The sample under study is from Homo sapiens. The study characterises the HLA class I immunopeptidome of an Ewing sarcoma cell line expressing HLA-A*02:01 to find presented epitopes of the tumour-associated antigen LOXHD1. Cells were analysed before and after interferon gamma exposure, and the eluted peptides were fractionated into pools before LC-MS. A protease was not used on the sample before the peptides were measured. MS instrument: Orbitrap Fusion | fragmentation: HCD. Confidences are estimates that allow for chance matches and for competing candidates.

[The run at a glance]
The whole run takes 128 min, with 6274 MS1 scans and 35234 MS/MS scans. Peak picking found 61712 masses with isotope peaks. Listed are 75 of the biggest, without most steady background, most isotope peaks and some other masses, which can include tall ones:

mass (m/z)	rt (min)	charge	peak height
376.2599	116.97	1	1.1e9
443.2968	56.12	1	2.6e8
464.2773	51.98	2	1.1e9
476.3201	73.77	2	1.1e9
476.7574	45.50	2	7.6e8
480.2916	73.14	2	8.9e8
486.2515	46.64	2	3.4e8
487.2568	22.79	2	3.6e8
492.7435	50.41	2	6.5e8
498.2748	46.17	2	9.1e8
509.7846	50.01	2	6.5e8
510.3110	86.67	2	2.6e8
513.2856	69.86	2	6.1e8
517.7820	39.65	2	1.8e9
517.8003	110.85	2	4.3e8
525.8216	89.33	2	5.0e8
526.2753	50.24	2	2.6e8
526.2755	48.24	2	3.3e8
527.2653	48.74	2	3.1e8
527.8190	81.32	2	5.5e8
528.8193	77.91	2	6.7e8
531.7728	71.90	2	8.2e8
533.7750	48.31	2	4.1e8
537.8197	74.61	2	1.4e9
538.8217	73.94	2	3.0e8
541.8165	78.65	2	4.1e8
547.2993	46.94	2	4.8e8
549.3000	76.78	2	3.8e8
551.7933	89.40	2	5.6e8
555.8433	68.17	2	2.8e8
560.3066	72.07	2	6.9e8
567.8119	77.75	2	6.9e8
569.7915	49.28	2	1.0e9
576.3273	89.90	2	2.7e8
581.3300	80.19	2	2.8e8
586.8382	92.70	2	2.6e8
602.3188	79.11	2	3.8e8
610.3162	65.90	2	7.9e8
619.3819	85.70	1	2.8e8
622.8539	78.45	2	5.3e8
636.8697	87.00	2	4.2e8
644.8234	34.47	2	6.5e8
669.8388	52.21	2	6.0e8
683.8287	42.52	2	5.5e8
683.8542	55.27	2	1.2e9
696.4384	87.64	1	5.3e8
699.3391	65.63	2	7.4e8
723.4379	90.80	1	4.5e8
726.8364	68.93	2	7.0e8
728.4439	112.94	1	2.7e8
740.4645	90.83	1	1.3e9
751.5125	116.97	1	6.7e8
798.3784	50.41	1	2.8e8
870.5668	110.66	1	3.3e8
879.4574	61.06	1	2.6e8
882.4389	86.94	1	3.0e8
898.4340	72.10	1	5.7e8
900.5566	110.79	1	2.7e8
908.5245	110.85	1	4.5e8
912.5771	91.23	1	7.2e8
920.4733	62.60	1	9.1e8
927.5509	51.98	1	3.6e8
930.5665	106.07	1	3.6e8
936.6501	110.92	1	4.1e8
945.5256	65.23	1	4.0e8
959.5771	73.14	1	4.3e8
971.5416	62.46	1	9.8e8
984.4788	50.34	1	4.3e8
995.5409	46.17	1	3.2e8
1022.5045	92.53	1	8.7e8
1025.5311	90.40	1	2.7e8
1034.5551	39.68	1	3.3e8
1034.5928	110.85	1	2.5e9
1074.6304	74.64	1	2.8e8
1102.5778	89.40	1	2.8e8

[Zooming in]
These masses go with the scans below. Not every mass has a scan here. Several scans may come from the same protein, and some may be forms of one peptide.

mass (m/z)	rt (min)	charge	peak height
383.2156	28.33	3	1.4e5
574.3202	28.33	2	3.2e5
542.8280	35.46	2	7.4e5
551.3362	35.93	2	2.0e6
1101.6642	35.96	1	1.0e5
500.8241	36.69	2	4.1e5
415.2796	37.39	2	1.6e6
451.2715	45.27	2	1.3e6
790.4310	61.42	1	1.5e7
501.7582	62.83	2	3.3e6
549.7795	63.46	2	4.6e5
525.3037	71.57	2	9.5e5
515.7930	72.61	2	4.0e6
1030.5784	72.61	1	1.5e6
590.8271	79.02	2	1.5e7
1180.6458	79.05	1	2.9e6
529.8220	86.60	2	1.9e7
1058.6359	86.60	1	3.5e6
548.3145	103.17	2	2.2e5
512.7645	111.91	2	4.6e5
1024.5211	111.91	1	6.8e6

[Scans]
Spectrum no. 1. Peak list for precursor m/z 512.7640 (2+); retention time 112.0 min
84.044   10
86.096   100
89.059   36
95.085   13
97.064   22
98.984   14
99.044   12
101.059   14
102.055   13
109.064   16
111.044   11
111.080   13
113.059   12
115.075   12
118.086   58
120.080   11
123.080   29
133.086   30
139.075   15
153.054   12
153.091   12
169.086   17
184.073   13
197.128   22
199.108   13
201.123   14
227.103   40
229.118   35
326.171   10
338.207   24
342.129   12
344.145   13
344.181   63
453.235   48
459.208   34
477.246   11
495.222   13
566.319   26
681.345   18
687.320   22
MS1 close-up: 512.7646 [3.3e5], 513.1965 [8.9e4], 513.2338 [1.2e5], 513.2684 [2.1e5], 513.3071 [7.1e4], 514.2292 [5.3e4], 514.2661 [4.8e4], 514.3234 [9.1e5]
Potential peptides:
1. [Gln->pyro-Glu]-QLLDLDPEV	firm
Source protein: Golgi phosphoprotein 3 (GOLPH3, Q9H4A6)
What each peak is:
m/z 84.044: a_1
m/z 86.096: immonium L/I
m/z 102.055: immonium E
m/z 118.086: y_1
m/z 197.128: a_2
m/z 199.108: PE-CO internal
m/z 227.103: PE internal
m/z 229.118: y_2-H2O
m/z 326.171: y_3-H2O
m/z 338.207: b_3
m/z 342.129: DPE internal
m/z 344.145: DLD internal
m/z 344.181: y_3
m/z 453.235: b_4
m/z 459.208: y_4
m/z 566.319: b_5
m/z 681.345: b_6
m/z 687.320: y_6

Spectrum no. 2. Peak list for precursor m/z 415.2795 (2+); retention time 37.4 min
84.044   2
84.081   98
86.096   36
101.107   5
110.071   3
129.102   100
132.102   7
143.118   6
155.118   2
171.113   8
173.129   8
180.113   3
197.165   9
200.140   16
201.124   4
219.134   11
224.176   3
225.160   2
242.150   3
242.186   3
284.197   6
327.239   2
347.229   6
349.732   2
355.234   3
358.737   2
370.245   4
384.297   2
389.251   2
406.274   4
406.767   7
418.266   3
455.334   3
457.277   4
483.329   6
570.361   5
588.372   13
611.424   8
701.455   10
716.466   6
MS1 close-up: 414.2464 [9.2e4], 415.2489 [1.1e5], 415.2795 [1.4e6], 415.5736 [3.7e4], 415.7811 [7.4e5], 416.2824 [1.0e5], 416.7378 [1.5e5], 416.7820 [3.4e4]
Potential peptides:
1. KLGLAKSI	firm
Source protein: Small ribosomal subunit protein uS4 (RPS9, P46781)
What each peak is:
m/z 84.081: immonium K-NH3
m/z 86.096: immonium L/I
m/z 101.107: a_1
m/z 132.102: y_1
m/z 201.124: y_2-H2O
m/z 219.134: y_2
m/z 224.176: b_2-H2O
m/z 225.160: b_2-NH3
m/z 242.150: GLA internal
m/z 242.186: b_2
m/z 284.197: LGL internal
m/z 347.229: y_3
m/z 349.732: b_7^2
m/z 355.234: LGLA internal
m/z 370.245: GLAK internal
m/z 406.274: precursor-H2O^2
m/z 406.767: precursor-NH3^2
m/z 418.266: y_4
m/z 455.334: a_5
m/z 483.329: b_5
m/z 570.361: y_6-H2O
m/z 588.372: y_6
m/z 611.424: b_6
m/z 701.455: y_7

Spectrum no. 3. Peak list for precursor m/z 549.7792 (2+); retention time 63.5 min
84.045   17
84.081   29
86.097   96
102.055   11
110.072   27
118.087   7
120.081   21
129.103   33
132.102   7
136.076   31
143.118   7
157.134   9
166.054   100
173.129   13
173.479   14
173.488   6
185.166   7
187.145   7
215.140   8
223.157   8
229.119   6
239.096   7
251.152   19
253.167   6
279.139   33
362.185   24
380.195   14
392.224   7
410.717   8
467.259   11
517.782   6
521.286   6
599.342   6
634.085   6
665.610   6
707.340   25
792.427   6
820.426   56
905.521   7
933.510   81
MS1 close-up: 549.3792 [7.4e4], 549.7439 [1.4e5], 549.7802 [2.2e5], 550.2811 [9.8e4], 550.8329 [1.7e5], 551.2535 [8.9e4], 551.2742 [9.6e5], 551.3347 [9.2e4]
Potential peptides:
1. HLEPTELLM[Oxidation]	good
Source protein: Zinc finger E-box-binding homeobox 2 (ZEB2, O60315)
What each peak is:
m/z 84.045: immonium E-H2O
m/z 86.097: immonium L/I
m/z 102.055: immonium E
m/z 110.072: immonium H
m/z 166.054: y_1
m/z 215.140: y_2-CH4SO
m/z 223.157: a_2
m/z 251.152: b_2
m/z 279.139: y_2
m/z 362.185: b_3-H2O
m/z 380.195: b_3
m/z 392.224: y_3
m/z 410.717: b_7^2
m/z 467.259: b_8^2
m/z 517.782: precursor-CH4SO^2
m/z 707.340: b_6
m/z 792.427: a_7
m/z 820.426: b_7
m/z 905.521: a_8
m/z 933.510: b_8

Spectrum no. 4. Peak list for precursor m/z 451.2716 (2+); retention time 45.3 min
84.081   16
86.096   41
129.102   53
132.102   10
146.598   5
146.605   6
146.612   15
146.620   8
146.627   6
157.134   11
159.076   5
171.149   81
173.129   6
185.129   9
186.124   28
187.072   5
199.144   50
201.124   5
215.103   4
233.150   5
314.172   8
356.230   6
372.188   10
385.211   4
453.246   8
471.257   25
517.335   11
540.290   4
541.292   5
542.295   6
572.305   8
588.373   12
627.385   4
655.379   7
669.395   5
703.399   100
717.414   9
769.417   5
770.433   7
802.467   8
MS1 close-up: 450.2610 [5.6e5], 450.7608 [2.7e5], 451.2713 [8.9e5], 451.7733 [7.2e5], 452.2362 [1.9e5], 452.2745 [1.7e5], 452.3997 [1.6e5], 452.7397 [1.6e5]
Potential peptides:
1. VVDAGKVTL	firm
Source protein: Schlafen family member 5 (SLFN5, Q08AF3)
What each peak is:
m/z 84.081: immonium K-NH3
m/z 86.096: immonium L/I
m/z 132.102: y_1
m/z 159.076: DA-CO internal
m/z 171.149: a_2
m/z 173.129: VT-CO internal
m/z 186.124: GK internal
m/z 187.072: DA internal
m/z 199.144: b_2
m/z 201.124: VT internal
m/z 215.103: VD internal
m/z 233.150: y_2
m/z 314.172: b_3
m/z 356.230: AGKV internal
m/z 372.188: DAGK internal
m/z 385.211: b_4
m/z 517.335: y_5
m/z 588.373: y_6
m/z 669.395: b_7
m/z 703.399: y_7
m/z 802.467: y_8

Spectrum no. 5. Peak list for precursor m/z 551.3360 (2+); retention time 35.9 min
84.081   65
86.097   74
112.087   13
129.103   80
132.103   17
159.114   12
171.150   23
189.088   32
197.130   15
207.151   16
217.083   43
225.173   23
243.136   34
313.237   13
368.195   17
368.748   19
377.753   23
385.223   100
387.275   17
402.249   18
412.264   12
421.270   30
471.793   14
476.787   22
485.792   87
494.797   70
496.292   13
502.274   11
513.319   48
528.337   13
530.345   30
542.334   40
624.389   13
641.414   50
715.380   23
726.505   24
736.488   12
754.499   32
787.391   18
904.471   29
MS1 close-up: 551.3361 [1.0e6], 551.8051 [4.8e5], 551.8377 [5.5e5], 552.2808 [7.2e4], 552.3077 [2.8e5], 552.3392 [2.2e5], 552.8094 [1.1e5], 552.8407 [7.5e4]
Potential peptides:
1. RLDKKLSEL	firm
Source protein: DNA-binding protein SMUBP-2 (IGHMBP2, P38935)
What each peak is:
m/z 84.081: immonium K-NH3
m/z 86.097: immonium L/I
m/z 112.087: immonium R-NH3
m/z 132.103: y_1
m/z 189.088: SE-CO internal
m/z 217.083: SE internal
m/z 243.136: y_2-H2O
m/z 368.195: b_3-NH3
m/z 368.748: b_6-H2O^2
m/z 377.753: b_6^2
m/z 385.223: b_3
m/z 412.264: b_7-H2O^2
m/z 421.270: b_7^2
m/z 476.787: b_8-H2O^2
m/z 485.792: b_8^2
m/z 496.292: b_4-NH3
m/z 513.319: b_4
m/z 542.334: precursor-H2O^2
m/z 624.389: b_5-NH3
m/z 641.414: b_5
m/z 726.505: a_6
m/z 736.488: b_6-H2O
m/z 754.499: b_6

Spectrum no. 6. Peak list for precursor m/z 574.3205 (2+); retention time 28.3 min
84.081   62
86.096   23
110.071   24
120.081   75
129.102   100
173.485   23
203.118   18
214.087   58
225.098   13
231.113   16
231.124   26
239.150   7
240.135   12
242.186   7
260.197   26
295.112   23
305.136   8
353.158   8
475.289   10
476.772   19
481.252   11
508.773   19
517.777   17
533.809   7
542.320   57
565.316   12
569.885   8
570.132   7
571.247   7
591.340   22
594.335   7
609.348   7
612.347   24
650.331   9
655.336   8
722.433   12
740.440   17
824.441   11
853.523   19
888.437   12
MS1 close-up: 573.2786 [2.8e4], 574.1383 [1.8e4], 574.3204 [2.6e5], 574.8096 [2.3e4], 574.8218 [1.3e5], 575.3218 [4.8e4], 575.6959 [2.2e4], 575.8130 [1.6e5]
Potential peptides:
1. FM[Oxidation]IKHSQKL	firm
Source protein: Rho GTPase-activating protein 19 (ARHGAP19, Q14CB8)
What each peak is:
m/z 84.081: immonium K-NH3
m/z 86.096: immonium L/I
m/z 110.071: immonium H
m/z 120.081: immonium F
m/z 231.113: b_2-CH4SO
m/z 242.186: y_2-H2O
m/z 260.197: y_2
m/z 295.112: b_2
m/z 353.158: HSQ internal
m/z 475.289: y_4
m/z 481.252: KHSQ internal
m/z 508.773: b_8^2
m/z 542.320: precursor-CH4SO^2
m/z 565.316: precursor-H2O^2
m/z 594.335: y_5-H2O
m/z 609.348: b_5-CH4SO
m/z 612.347: y_5
m/z 655.336: b_5-H2O
m/z 722.433: y_6-H2O
m/z 740.440: y_6
m/z 824.441: b_7-CH4SO
m/z 853.523: y_7
m/z 888.437: b_7

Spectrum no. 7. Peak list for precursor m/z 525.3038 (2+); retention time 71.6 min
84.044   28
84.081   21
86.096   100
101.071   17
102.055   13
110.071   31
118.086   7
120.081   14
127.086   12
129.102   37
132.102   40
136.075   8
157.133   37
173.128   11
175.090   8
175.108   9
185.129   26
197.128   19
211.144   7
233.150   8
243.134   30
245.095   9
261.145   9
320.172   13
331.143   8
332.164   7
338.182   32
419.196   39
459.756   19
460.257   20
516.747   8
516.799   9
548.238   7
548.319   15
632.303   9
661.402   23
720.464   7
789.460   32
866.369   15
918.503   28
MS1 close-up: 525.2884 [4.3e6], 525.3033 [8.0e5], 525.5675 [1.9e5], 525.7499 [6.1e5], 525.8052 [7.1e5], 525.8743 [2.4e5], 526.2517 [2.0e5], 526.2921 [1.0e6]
Potential peptides:
1. SLHPLLQEI	firm
Source protein: Peroxisome proliferator-activated receptor delta (PPARD, Q03181) (or a close relative)
What each peak is:
m/z 84.044: immonium E-H2O
m/z 86.096: immonium L/I
m/z 101.071: immonium Q
m/z 102.055: immonium E
m/z 110.071: immonium H
m/z 132.102: y_1
m/z 173.128: a_2
m/z 211.144: PL internal
m/z 243.134: y_2-H2O
m/z 261.145: y_2
m/z 320.172: b_3-H2O
m/z 338.182: b_3
m/z 459.756: b_8^2
m/z 460.257: b_8^2 M+1
m/z 548.319: b_5
m/z 661.402: b_6
m/z 789.460: b_7
m/z 918.503: b_8

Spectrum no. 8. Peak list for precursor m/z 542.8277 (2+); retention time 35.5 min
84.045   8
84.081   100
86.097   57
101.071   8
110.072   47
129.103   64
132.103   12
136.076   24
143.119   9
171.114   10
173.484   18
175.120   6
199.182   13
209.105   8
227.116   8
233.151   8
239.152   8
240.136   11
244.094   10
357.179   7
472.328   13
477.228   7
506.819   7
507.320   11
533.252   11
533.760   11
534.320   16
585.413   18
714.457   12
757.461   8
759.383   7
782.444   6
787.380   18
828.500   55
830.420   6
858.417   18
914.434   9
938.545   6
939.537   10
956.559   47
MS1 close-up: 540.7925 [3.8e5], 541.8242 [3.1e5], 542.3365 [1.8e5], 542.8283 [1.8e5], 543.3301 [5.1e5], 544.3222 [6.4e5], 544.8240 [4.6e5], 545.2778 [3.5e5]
Potential peptides:
1. KQNEIILRA	firm
Source protein: Schlafen family member 5 (SLFN5, Q08AF3)
What each peak is:
m/z 84.045: immonium E-H2O
m/z 84.081: immonium K-NH3
m/z 86.097: immonium L/I
m/z 101.071: immonium Q
m/z 239.152: b_2-H2O
m/z 240.136: b_2-NH3
m/z 357.179: NEI internal
m/z 472.328: y_4
m/z 534.320: precursor-NH3^2
m/z 585.413: y_5
m/z 714.457: y_6
m/z 828.500: y_7
m/z 938.545: y_8-H2O
m/z 939.537: y_8-NH3
m/z 956.559: y_8

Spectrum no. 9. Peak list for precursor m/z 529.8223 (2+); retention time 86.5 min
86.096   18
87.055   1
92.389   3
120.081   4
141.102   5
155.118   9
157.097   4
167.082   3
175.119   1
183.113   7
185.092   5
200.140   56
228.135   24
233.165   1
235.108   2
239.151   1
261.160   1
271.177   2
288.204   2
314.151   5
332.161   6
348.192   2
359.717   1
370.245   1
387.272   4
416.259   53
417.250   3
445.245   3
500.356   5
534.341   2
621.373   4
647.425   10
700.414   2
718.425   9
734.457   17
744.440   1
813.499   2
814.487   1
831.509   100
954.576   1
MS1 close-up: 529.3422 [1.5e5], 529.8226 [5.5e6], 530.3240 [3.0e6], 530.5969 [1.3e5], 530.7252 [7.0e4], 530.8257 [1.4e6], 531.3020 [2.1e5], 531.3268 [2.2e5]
Potential peptides:
1. NIPSFIVRL	firm
Source protein: Small ribosomal subunit protein uS4 (RPS9, P46781)
What each peak is:
m/z 86.096: immonium L/I
m/z 87.055: a_1
m/z 120.081: immonium F
m/z 157.097: PS-CO internal
m/z 167.082: PS-H2O internal
m/z 185.092: PS internal
m/z 200.140: a_2
m/z 228.135: b_2
m/z 233.165: FI-CO internal
m/z 235.108: SF internal
m/z 261.160: FI internal
m/z 271.177: y_2-NH3
m/z 288.204: y_2
m/z 314.151: PSF-H2O internal
m/z 332.161: PSF internal
m/z 348.192: SFI internal
m/z 370.245: y_3-NH3
m/z 387.272: y_3
m/z 416.259: y_7^2
m/z 445.245: IPSF internal
m/z 500.356: y_4
m/z 647.425: y_5
m/z 700.414: PSFIVR internal
m/z 734.457: y_6
m/z 813.499: y_7-H2O
m/z 814.487: y_7-NH3
m/z 831.509: y_7

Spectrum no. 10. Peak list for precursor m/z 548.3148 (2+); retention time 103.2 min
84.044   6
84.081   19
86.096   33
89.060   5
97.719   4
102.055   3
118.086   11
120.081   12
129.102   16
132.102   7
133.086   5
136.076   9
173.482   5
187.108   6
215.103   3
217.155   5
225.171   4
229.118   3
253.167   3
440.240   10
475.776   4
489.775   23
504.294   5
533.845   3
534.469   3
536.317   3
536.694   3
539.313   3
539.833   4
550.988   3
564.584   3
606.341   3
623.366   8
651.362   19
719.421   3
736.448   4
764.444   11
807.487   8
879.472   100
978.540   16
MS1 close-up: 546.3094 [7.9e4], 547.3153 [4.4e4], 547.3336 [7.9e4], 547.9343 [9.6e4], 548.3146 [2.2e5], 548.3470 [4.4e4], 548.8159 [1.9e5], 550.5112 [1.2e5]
Potential peptides:
1. RIFSFLDVV	firm
Source protein: F-box/LRR-repeat protein 20 (FBXL20, Q96IG2)
What each peak is:
m/z 86.096: immonium L/I
m/z 118.086: y_1
m/z 120.081: immonium F
m/z 187.108: DV-CO internal
m/z 215.103: DV internal
m/z 217.155: y_2
m/z 229.118: LD internal
m/z 253.167: b_2-NH3
m/z 440.240: b_7^2
m/z 489.775: b_8^2
m/z 504.294: b_4
m/z 539.313: precursor-H2O^2
m/z 623.366: a_5
m/z 651.362: b_5
m/z 736.448: a_6
m/z 764.444: b_6
m/z 879.472: b_7
m/z 978.540: b_8

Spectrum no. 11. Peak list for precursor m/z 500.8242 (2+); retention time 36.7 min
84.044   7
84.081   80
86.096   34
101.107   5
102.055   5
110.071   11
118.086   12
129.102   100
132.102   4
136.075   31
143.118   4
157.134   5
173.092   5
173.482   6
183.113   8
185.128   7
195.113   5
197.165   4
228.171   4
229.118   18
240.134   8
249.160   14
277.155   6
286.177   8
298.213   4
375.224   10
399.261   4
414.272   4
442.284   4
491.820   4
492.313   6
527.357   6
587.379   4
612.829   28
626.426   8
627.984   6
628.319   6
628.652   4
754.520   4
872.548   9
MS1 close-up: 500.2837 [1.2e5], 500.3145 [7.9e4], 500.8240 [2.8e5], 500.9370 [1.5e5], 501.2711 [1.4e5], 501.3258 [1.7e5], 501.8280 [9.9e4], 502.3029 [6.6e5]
Potential peptides:
1. KTAILVKEV	firm
Source protein: Protein strawberry notch homolog 1 (SBNO1, A3KN83)
What each peak is:
m/z 84.044: immonium E-H2O
m/z 84.081: immonium K-NH3
m/z 86.096: immonium L/I
m/z 101.107: a_1
m/z 102.055: immonium E
m/z 118.086: y_1
m/z 229.118: y_2-H2O
m/z 286.177: TAI internal
m/z 298.213: AIL internal
m/z 375.224: y_3
m/z 399.261: TAIL internal
m/z 414.272: b_4
m/z 442.284: b_8^2
m/z 491.820: precursor-H2O^2
m/z 492.313: precursor-NH3^2
m/z 527.357: b_5
m/z 587.379: y_5
m/z 626.426: b_6
m/z 754.520: b_7
m/z 872.548: y_8

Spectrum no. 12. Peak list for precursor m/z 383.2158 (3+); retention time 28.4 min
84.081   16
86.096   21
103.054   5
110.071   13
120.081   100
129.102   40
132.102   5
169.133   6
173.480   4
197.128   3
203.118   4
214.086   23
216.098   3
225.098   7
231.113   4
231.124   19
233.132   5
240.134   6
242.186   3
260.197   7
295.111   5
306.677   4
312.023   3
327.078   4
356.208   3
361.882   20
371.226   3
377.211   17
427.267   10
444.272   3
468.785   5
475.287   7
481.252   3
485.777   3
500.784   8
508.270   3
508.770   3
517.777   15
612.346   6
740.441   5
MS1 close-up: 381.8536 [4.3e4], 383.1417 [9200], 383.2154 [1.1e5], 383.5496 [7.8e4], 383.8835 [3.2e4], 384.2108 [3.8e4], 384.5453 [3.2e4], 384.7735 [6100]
The same neutral mass as scan 6, in a different charge state and at about the same time. Recurring here: scan 6's b_2, b_8^2, y_2, y_4, y_5 and y_6.
Potential peptides:
1. FM[Oxidation]IKHSQKL	firm
Source protein: Rho GTPase-activating protein 19 (ARHGAP19, Q14CB8)
What each peak is:
m/z 84.081: immonium K-NH3
m/z 86.096: immonium L/I
m/z 110.071: immonium H
m/z 120.081: immonium F
m/z 132.102: y_1
m/z 216.098: SQ internal
m/z 225.098: HS internal
m/z 231.113: b_2-CH4SO
m/z 242.186: y_2-H2O
m/z 260.197: y_2
m/z 295.111: b_2
m/z 306.677: y_5^2
m/z 361.882: precursor-CH4SO^3
m/z 371.226: y_3-NH3
m/z 377.211: precursor-H2O^3
m/z 427.267: y_7^2
m/z 468.785: y_8-CH4SO^2
m/z 475.287: y_4
m/z 481.252: KHSQ internal
m/z 500.784: y_8^2
m/z 508.770: b_8^2
m/z 612.346: y_5
m/z 740.441: y_6

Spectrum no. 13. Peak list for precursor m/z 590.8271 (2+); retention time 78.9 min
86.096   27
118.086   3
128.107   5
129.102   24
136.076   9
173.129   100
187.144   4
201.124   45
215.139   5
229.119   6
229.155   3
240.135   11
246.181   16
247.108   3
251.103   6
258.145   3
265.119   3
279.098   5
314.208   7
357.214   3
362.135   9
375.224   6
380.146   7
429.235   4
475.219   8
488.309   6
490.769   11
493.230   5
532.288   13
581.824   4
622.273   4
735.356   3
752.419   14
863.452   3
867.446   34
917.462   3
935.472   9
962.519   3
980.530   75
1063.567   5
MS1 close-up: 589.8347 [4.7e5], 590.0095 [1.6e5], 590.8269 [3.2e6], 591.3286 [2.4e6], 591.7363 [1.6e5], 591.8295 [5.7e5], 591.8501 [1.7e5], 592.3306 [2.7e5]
Potential peptides:
1. SIIDYTLEKV	firm
Source protein: Zinc finger E-box-binding homeobox 2 (ZEB2, O60315)
What each peak is:
m/z 86.096: immonium L/I
m/z 118.086: y_1
m/z 136.076: immonium Y
m/z 173.129: a_2
m/z 187.144: TL-CO internal
m/z 201.124: b_2
m/z 215.139: TL internal
m/z 229.119: ID internal
m/z 229.155: y_2-NH3
m/z 240.135: EK-H2O internal
m/z 246.181: y_2
m/z 247.108: YT-H2O internal
m/z 251.103: DY-CO internal
m/z 258.145: EK internal
m/z 265.119: YT internal
m/z 279.098: DY internal
m/z 314.208: b_3
m/z 357.214: y_3-H2O
m/z 362.135: DYT-H2O internal
m/z 375.224: y_3
m/z 380.146: DYT internal
m/z 429.235: b_4
m/z 488.309: y_4
m/z 490.769: y_8^2
m/z 493.230: IDYT internal
m/z 532.288: b_9^2
m/z 581.824: precursor-H2O^2
m/z 752.419: y_6
m/z 867.446: y_7
m/z 917.462: b_8-H2O
m/z 935.472: b_8
m/z 962.519: y_8-H2O
m/z 980.530: y_8
m/z 1063.567: b_9

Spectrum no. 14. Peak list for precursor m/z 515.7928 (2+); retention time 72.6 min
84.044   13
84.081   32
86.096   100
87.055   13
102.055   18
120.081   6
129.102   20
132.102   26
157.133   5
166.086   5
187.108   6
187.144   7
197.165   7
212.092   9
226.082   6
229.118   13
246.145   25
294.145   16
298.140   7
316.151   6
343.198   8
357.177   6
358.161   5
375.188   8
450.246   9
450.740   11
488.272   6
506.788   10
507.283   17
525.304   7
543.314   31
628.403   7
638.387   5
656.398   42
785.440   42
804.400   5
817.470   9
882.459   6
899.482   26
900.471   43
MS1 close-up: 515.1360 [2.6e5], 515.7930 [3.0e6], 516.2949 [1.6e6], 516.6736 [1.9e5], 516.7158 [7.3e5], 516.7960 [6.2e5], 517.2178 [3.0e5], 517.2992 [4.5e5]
Potential peptides:
1. KVDSLLENL	firm
Source protein: Heterogeneous nuclear ribonucleoproteins C1/C2 (HNRNPC, P07910) (or a close relative)
What each peak is:
m/z 84.044: immonium E-H2O
m/z 84.081: immonium K-NH3
m/z 86.096: immonium L/I
m/z 87.055: immonium N
m/z 102.055: immonium E
m/z 132.102: y_1
m/z 229.118: y_2-NH3
m/z 246.145: y_2
m/z 298.140: DSL-H2O internal
m/z 316.151: DSL internal
m/z 343.198: b_3
m/z 357.177: y_3-H2O
m/z 358.161: y_3-NH3
m/z 375.188: y_3
m/z 450.246: b_8^2
m/z 488.272: y_4
m/z 506.788: precursor-H2O^2
m/z 507.283: precursor-NH3^2
m/z 525.304: b_5-H2O
m/z 543.314: b_5
m/z 628.403: a_6
m/z 638.387: b_6-H2O
m/z 656.398: b_6
m/z 785.440: b_7
m/z 882.459: b_8-NH3
m/z 899.482: b_8

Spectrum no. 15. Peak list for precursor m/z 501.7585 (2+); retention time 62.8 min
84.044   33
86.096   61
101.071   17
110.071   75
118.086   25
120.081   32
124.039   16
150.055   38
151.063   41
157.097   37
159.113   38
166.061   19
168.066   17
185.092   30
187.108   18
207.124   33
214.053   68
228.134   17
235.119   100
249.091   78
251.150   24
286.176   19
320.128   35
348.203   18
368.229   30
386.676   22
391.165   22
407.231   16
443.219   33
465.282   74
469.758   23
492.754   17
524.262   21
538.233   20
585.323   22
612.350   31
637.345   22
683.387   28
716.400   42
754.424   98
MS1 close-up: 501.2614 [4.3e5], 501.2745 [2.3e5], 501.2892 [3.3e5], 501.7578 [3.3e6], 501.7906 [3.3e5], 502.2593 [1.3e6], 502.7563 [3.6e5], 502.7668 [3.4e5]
Potential peptides:
1. TM[Oxidation]AAFPHLV	firm
Source protein: Mitochondrial Rho GTPase 2 (RHOT2, Q8IXI1)
What each peak is:
m/z 86.096: immonium L/I
m/z 110.071: immonium H
m/z 118.086: y_1
m/z 120.081: immonium F
m/z 185.092: b_2-CH4SO
m/z 207.124: PH-CO internal
m/z 235.119: PH internal
m/z 249.091: b_2
m/z 251.150: HL internal
m/z 320.128: b_3
m/z 348.203: PHL internal
m/z 368.229: y_3
m/z 386.676: b_7^2
m/z 391.165: b_4
m/z 443.219: b_8^2
m/z 465.282: y_4
m/z 469.758: precursor-CH4SO^2
m/z 492.754: precursor-H2O^2
m/z 538.233: b_5
m/z 612.350: y_5
m/z 683.387: y_6
m/z 754.424: y_7

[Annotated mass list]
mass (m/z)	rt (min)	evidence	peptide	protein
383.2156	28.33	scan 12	FM[Oxidation]IKHSQKL	ARHGAP19
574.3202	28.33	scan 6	FM[Oxidation]IKHSQKL	ARHGAP19
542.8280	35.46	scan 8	KQNEIILRA	SLFN5
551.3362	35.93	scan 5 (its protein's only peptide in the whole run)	RLDKKLSEL	IGHMBP2 (rests on one peptide)
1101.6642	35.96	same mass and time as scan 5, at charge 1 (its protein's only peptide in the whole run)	RLDKKLSEL	IGHMBP2 (rests on one peptide)
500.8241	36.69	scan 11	KTAILVKEV	SBNO1
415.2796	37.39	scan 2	KLGLAKSI	RPS9
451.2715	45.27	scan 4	VVDAGKVTL	SLFN5
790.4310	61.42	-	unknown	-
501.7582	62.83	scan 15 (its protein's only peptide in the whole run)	TM[Oxidation]AAFPHLV	RHOT2 (rests on one peptide)
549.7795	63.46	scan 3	HLEPTELLM[Oxidation]	ZEB2
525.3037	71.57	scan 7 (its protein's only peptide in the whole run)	SLHPLLQEI	PPARD (or a close relative) (rests on one peptide)
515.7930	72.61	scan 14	KVDSLLENL	HNRNPC (or a close relative)
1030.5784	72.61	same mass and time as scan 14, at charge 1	KVDSLLENL	HNRNPC (or a close relative)
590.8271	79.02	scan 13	SIIDYTLEKV	ZEB2
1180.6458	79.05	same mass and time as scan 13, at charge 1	SIIDYTLEKV	ZEB2
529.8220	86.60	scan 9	NIPSFIVRL	RPS9
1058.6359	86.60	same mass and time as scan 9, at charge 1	NIPSFIVRL	RPS9
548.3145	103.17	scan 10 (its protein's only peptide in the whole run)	RIFSFLDVV	FBXL20 (rests on one peptide)
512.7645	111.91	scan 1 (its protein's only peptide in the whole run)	[Gln->pyro-Glu]-QLLDLDPEV	GOLPH3 (rests on one peptide)
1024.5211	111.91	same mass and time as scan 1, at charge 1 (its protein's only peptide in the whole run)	[Gln->pyro-Glu]-QLLDLDPEV	GOLPH3 (rests on one peptide)

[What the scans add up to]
- Scans 2 and 9: 2 peptides of Small ribosomal subunit protein uS4 (RPS9, P46781). These scans cover residues 116-123 and 143-151 of its 194 residues.
- Scans 3 and 13: 2 peptides of Zinc finger E-box-binding homeobox 2 (ZEB2, O60315). These scans cover residues 524-533 and 1100-1108 of its 1214 residues.
- Scans 4 and 8: 2 peptides of Schlafen family member 5 (SLFN5, Q08AF3). These scans cover residues 15-23 and 38-46 of its 891 residues.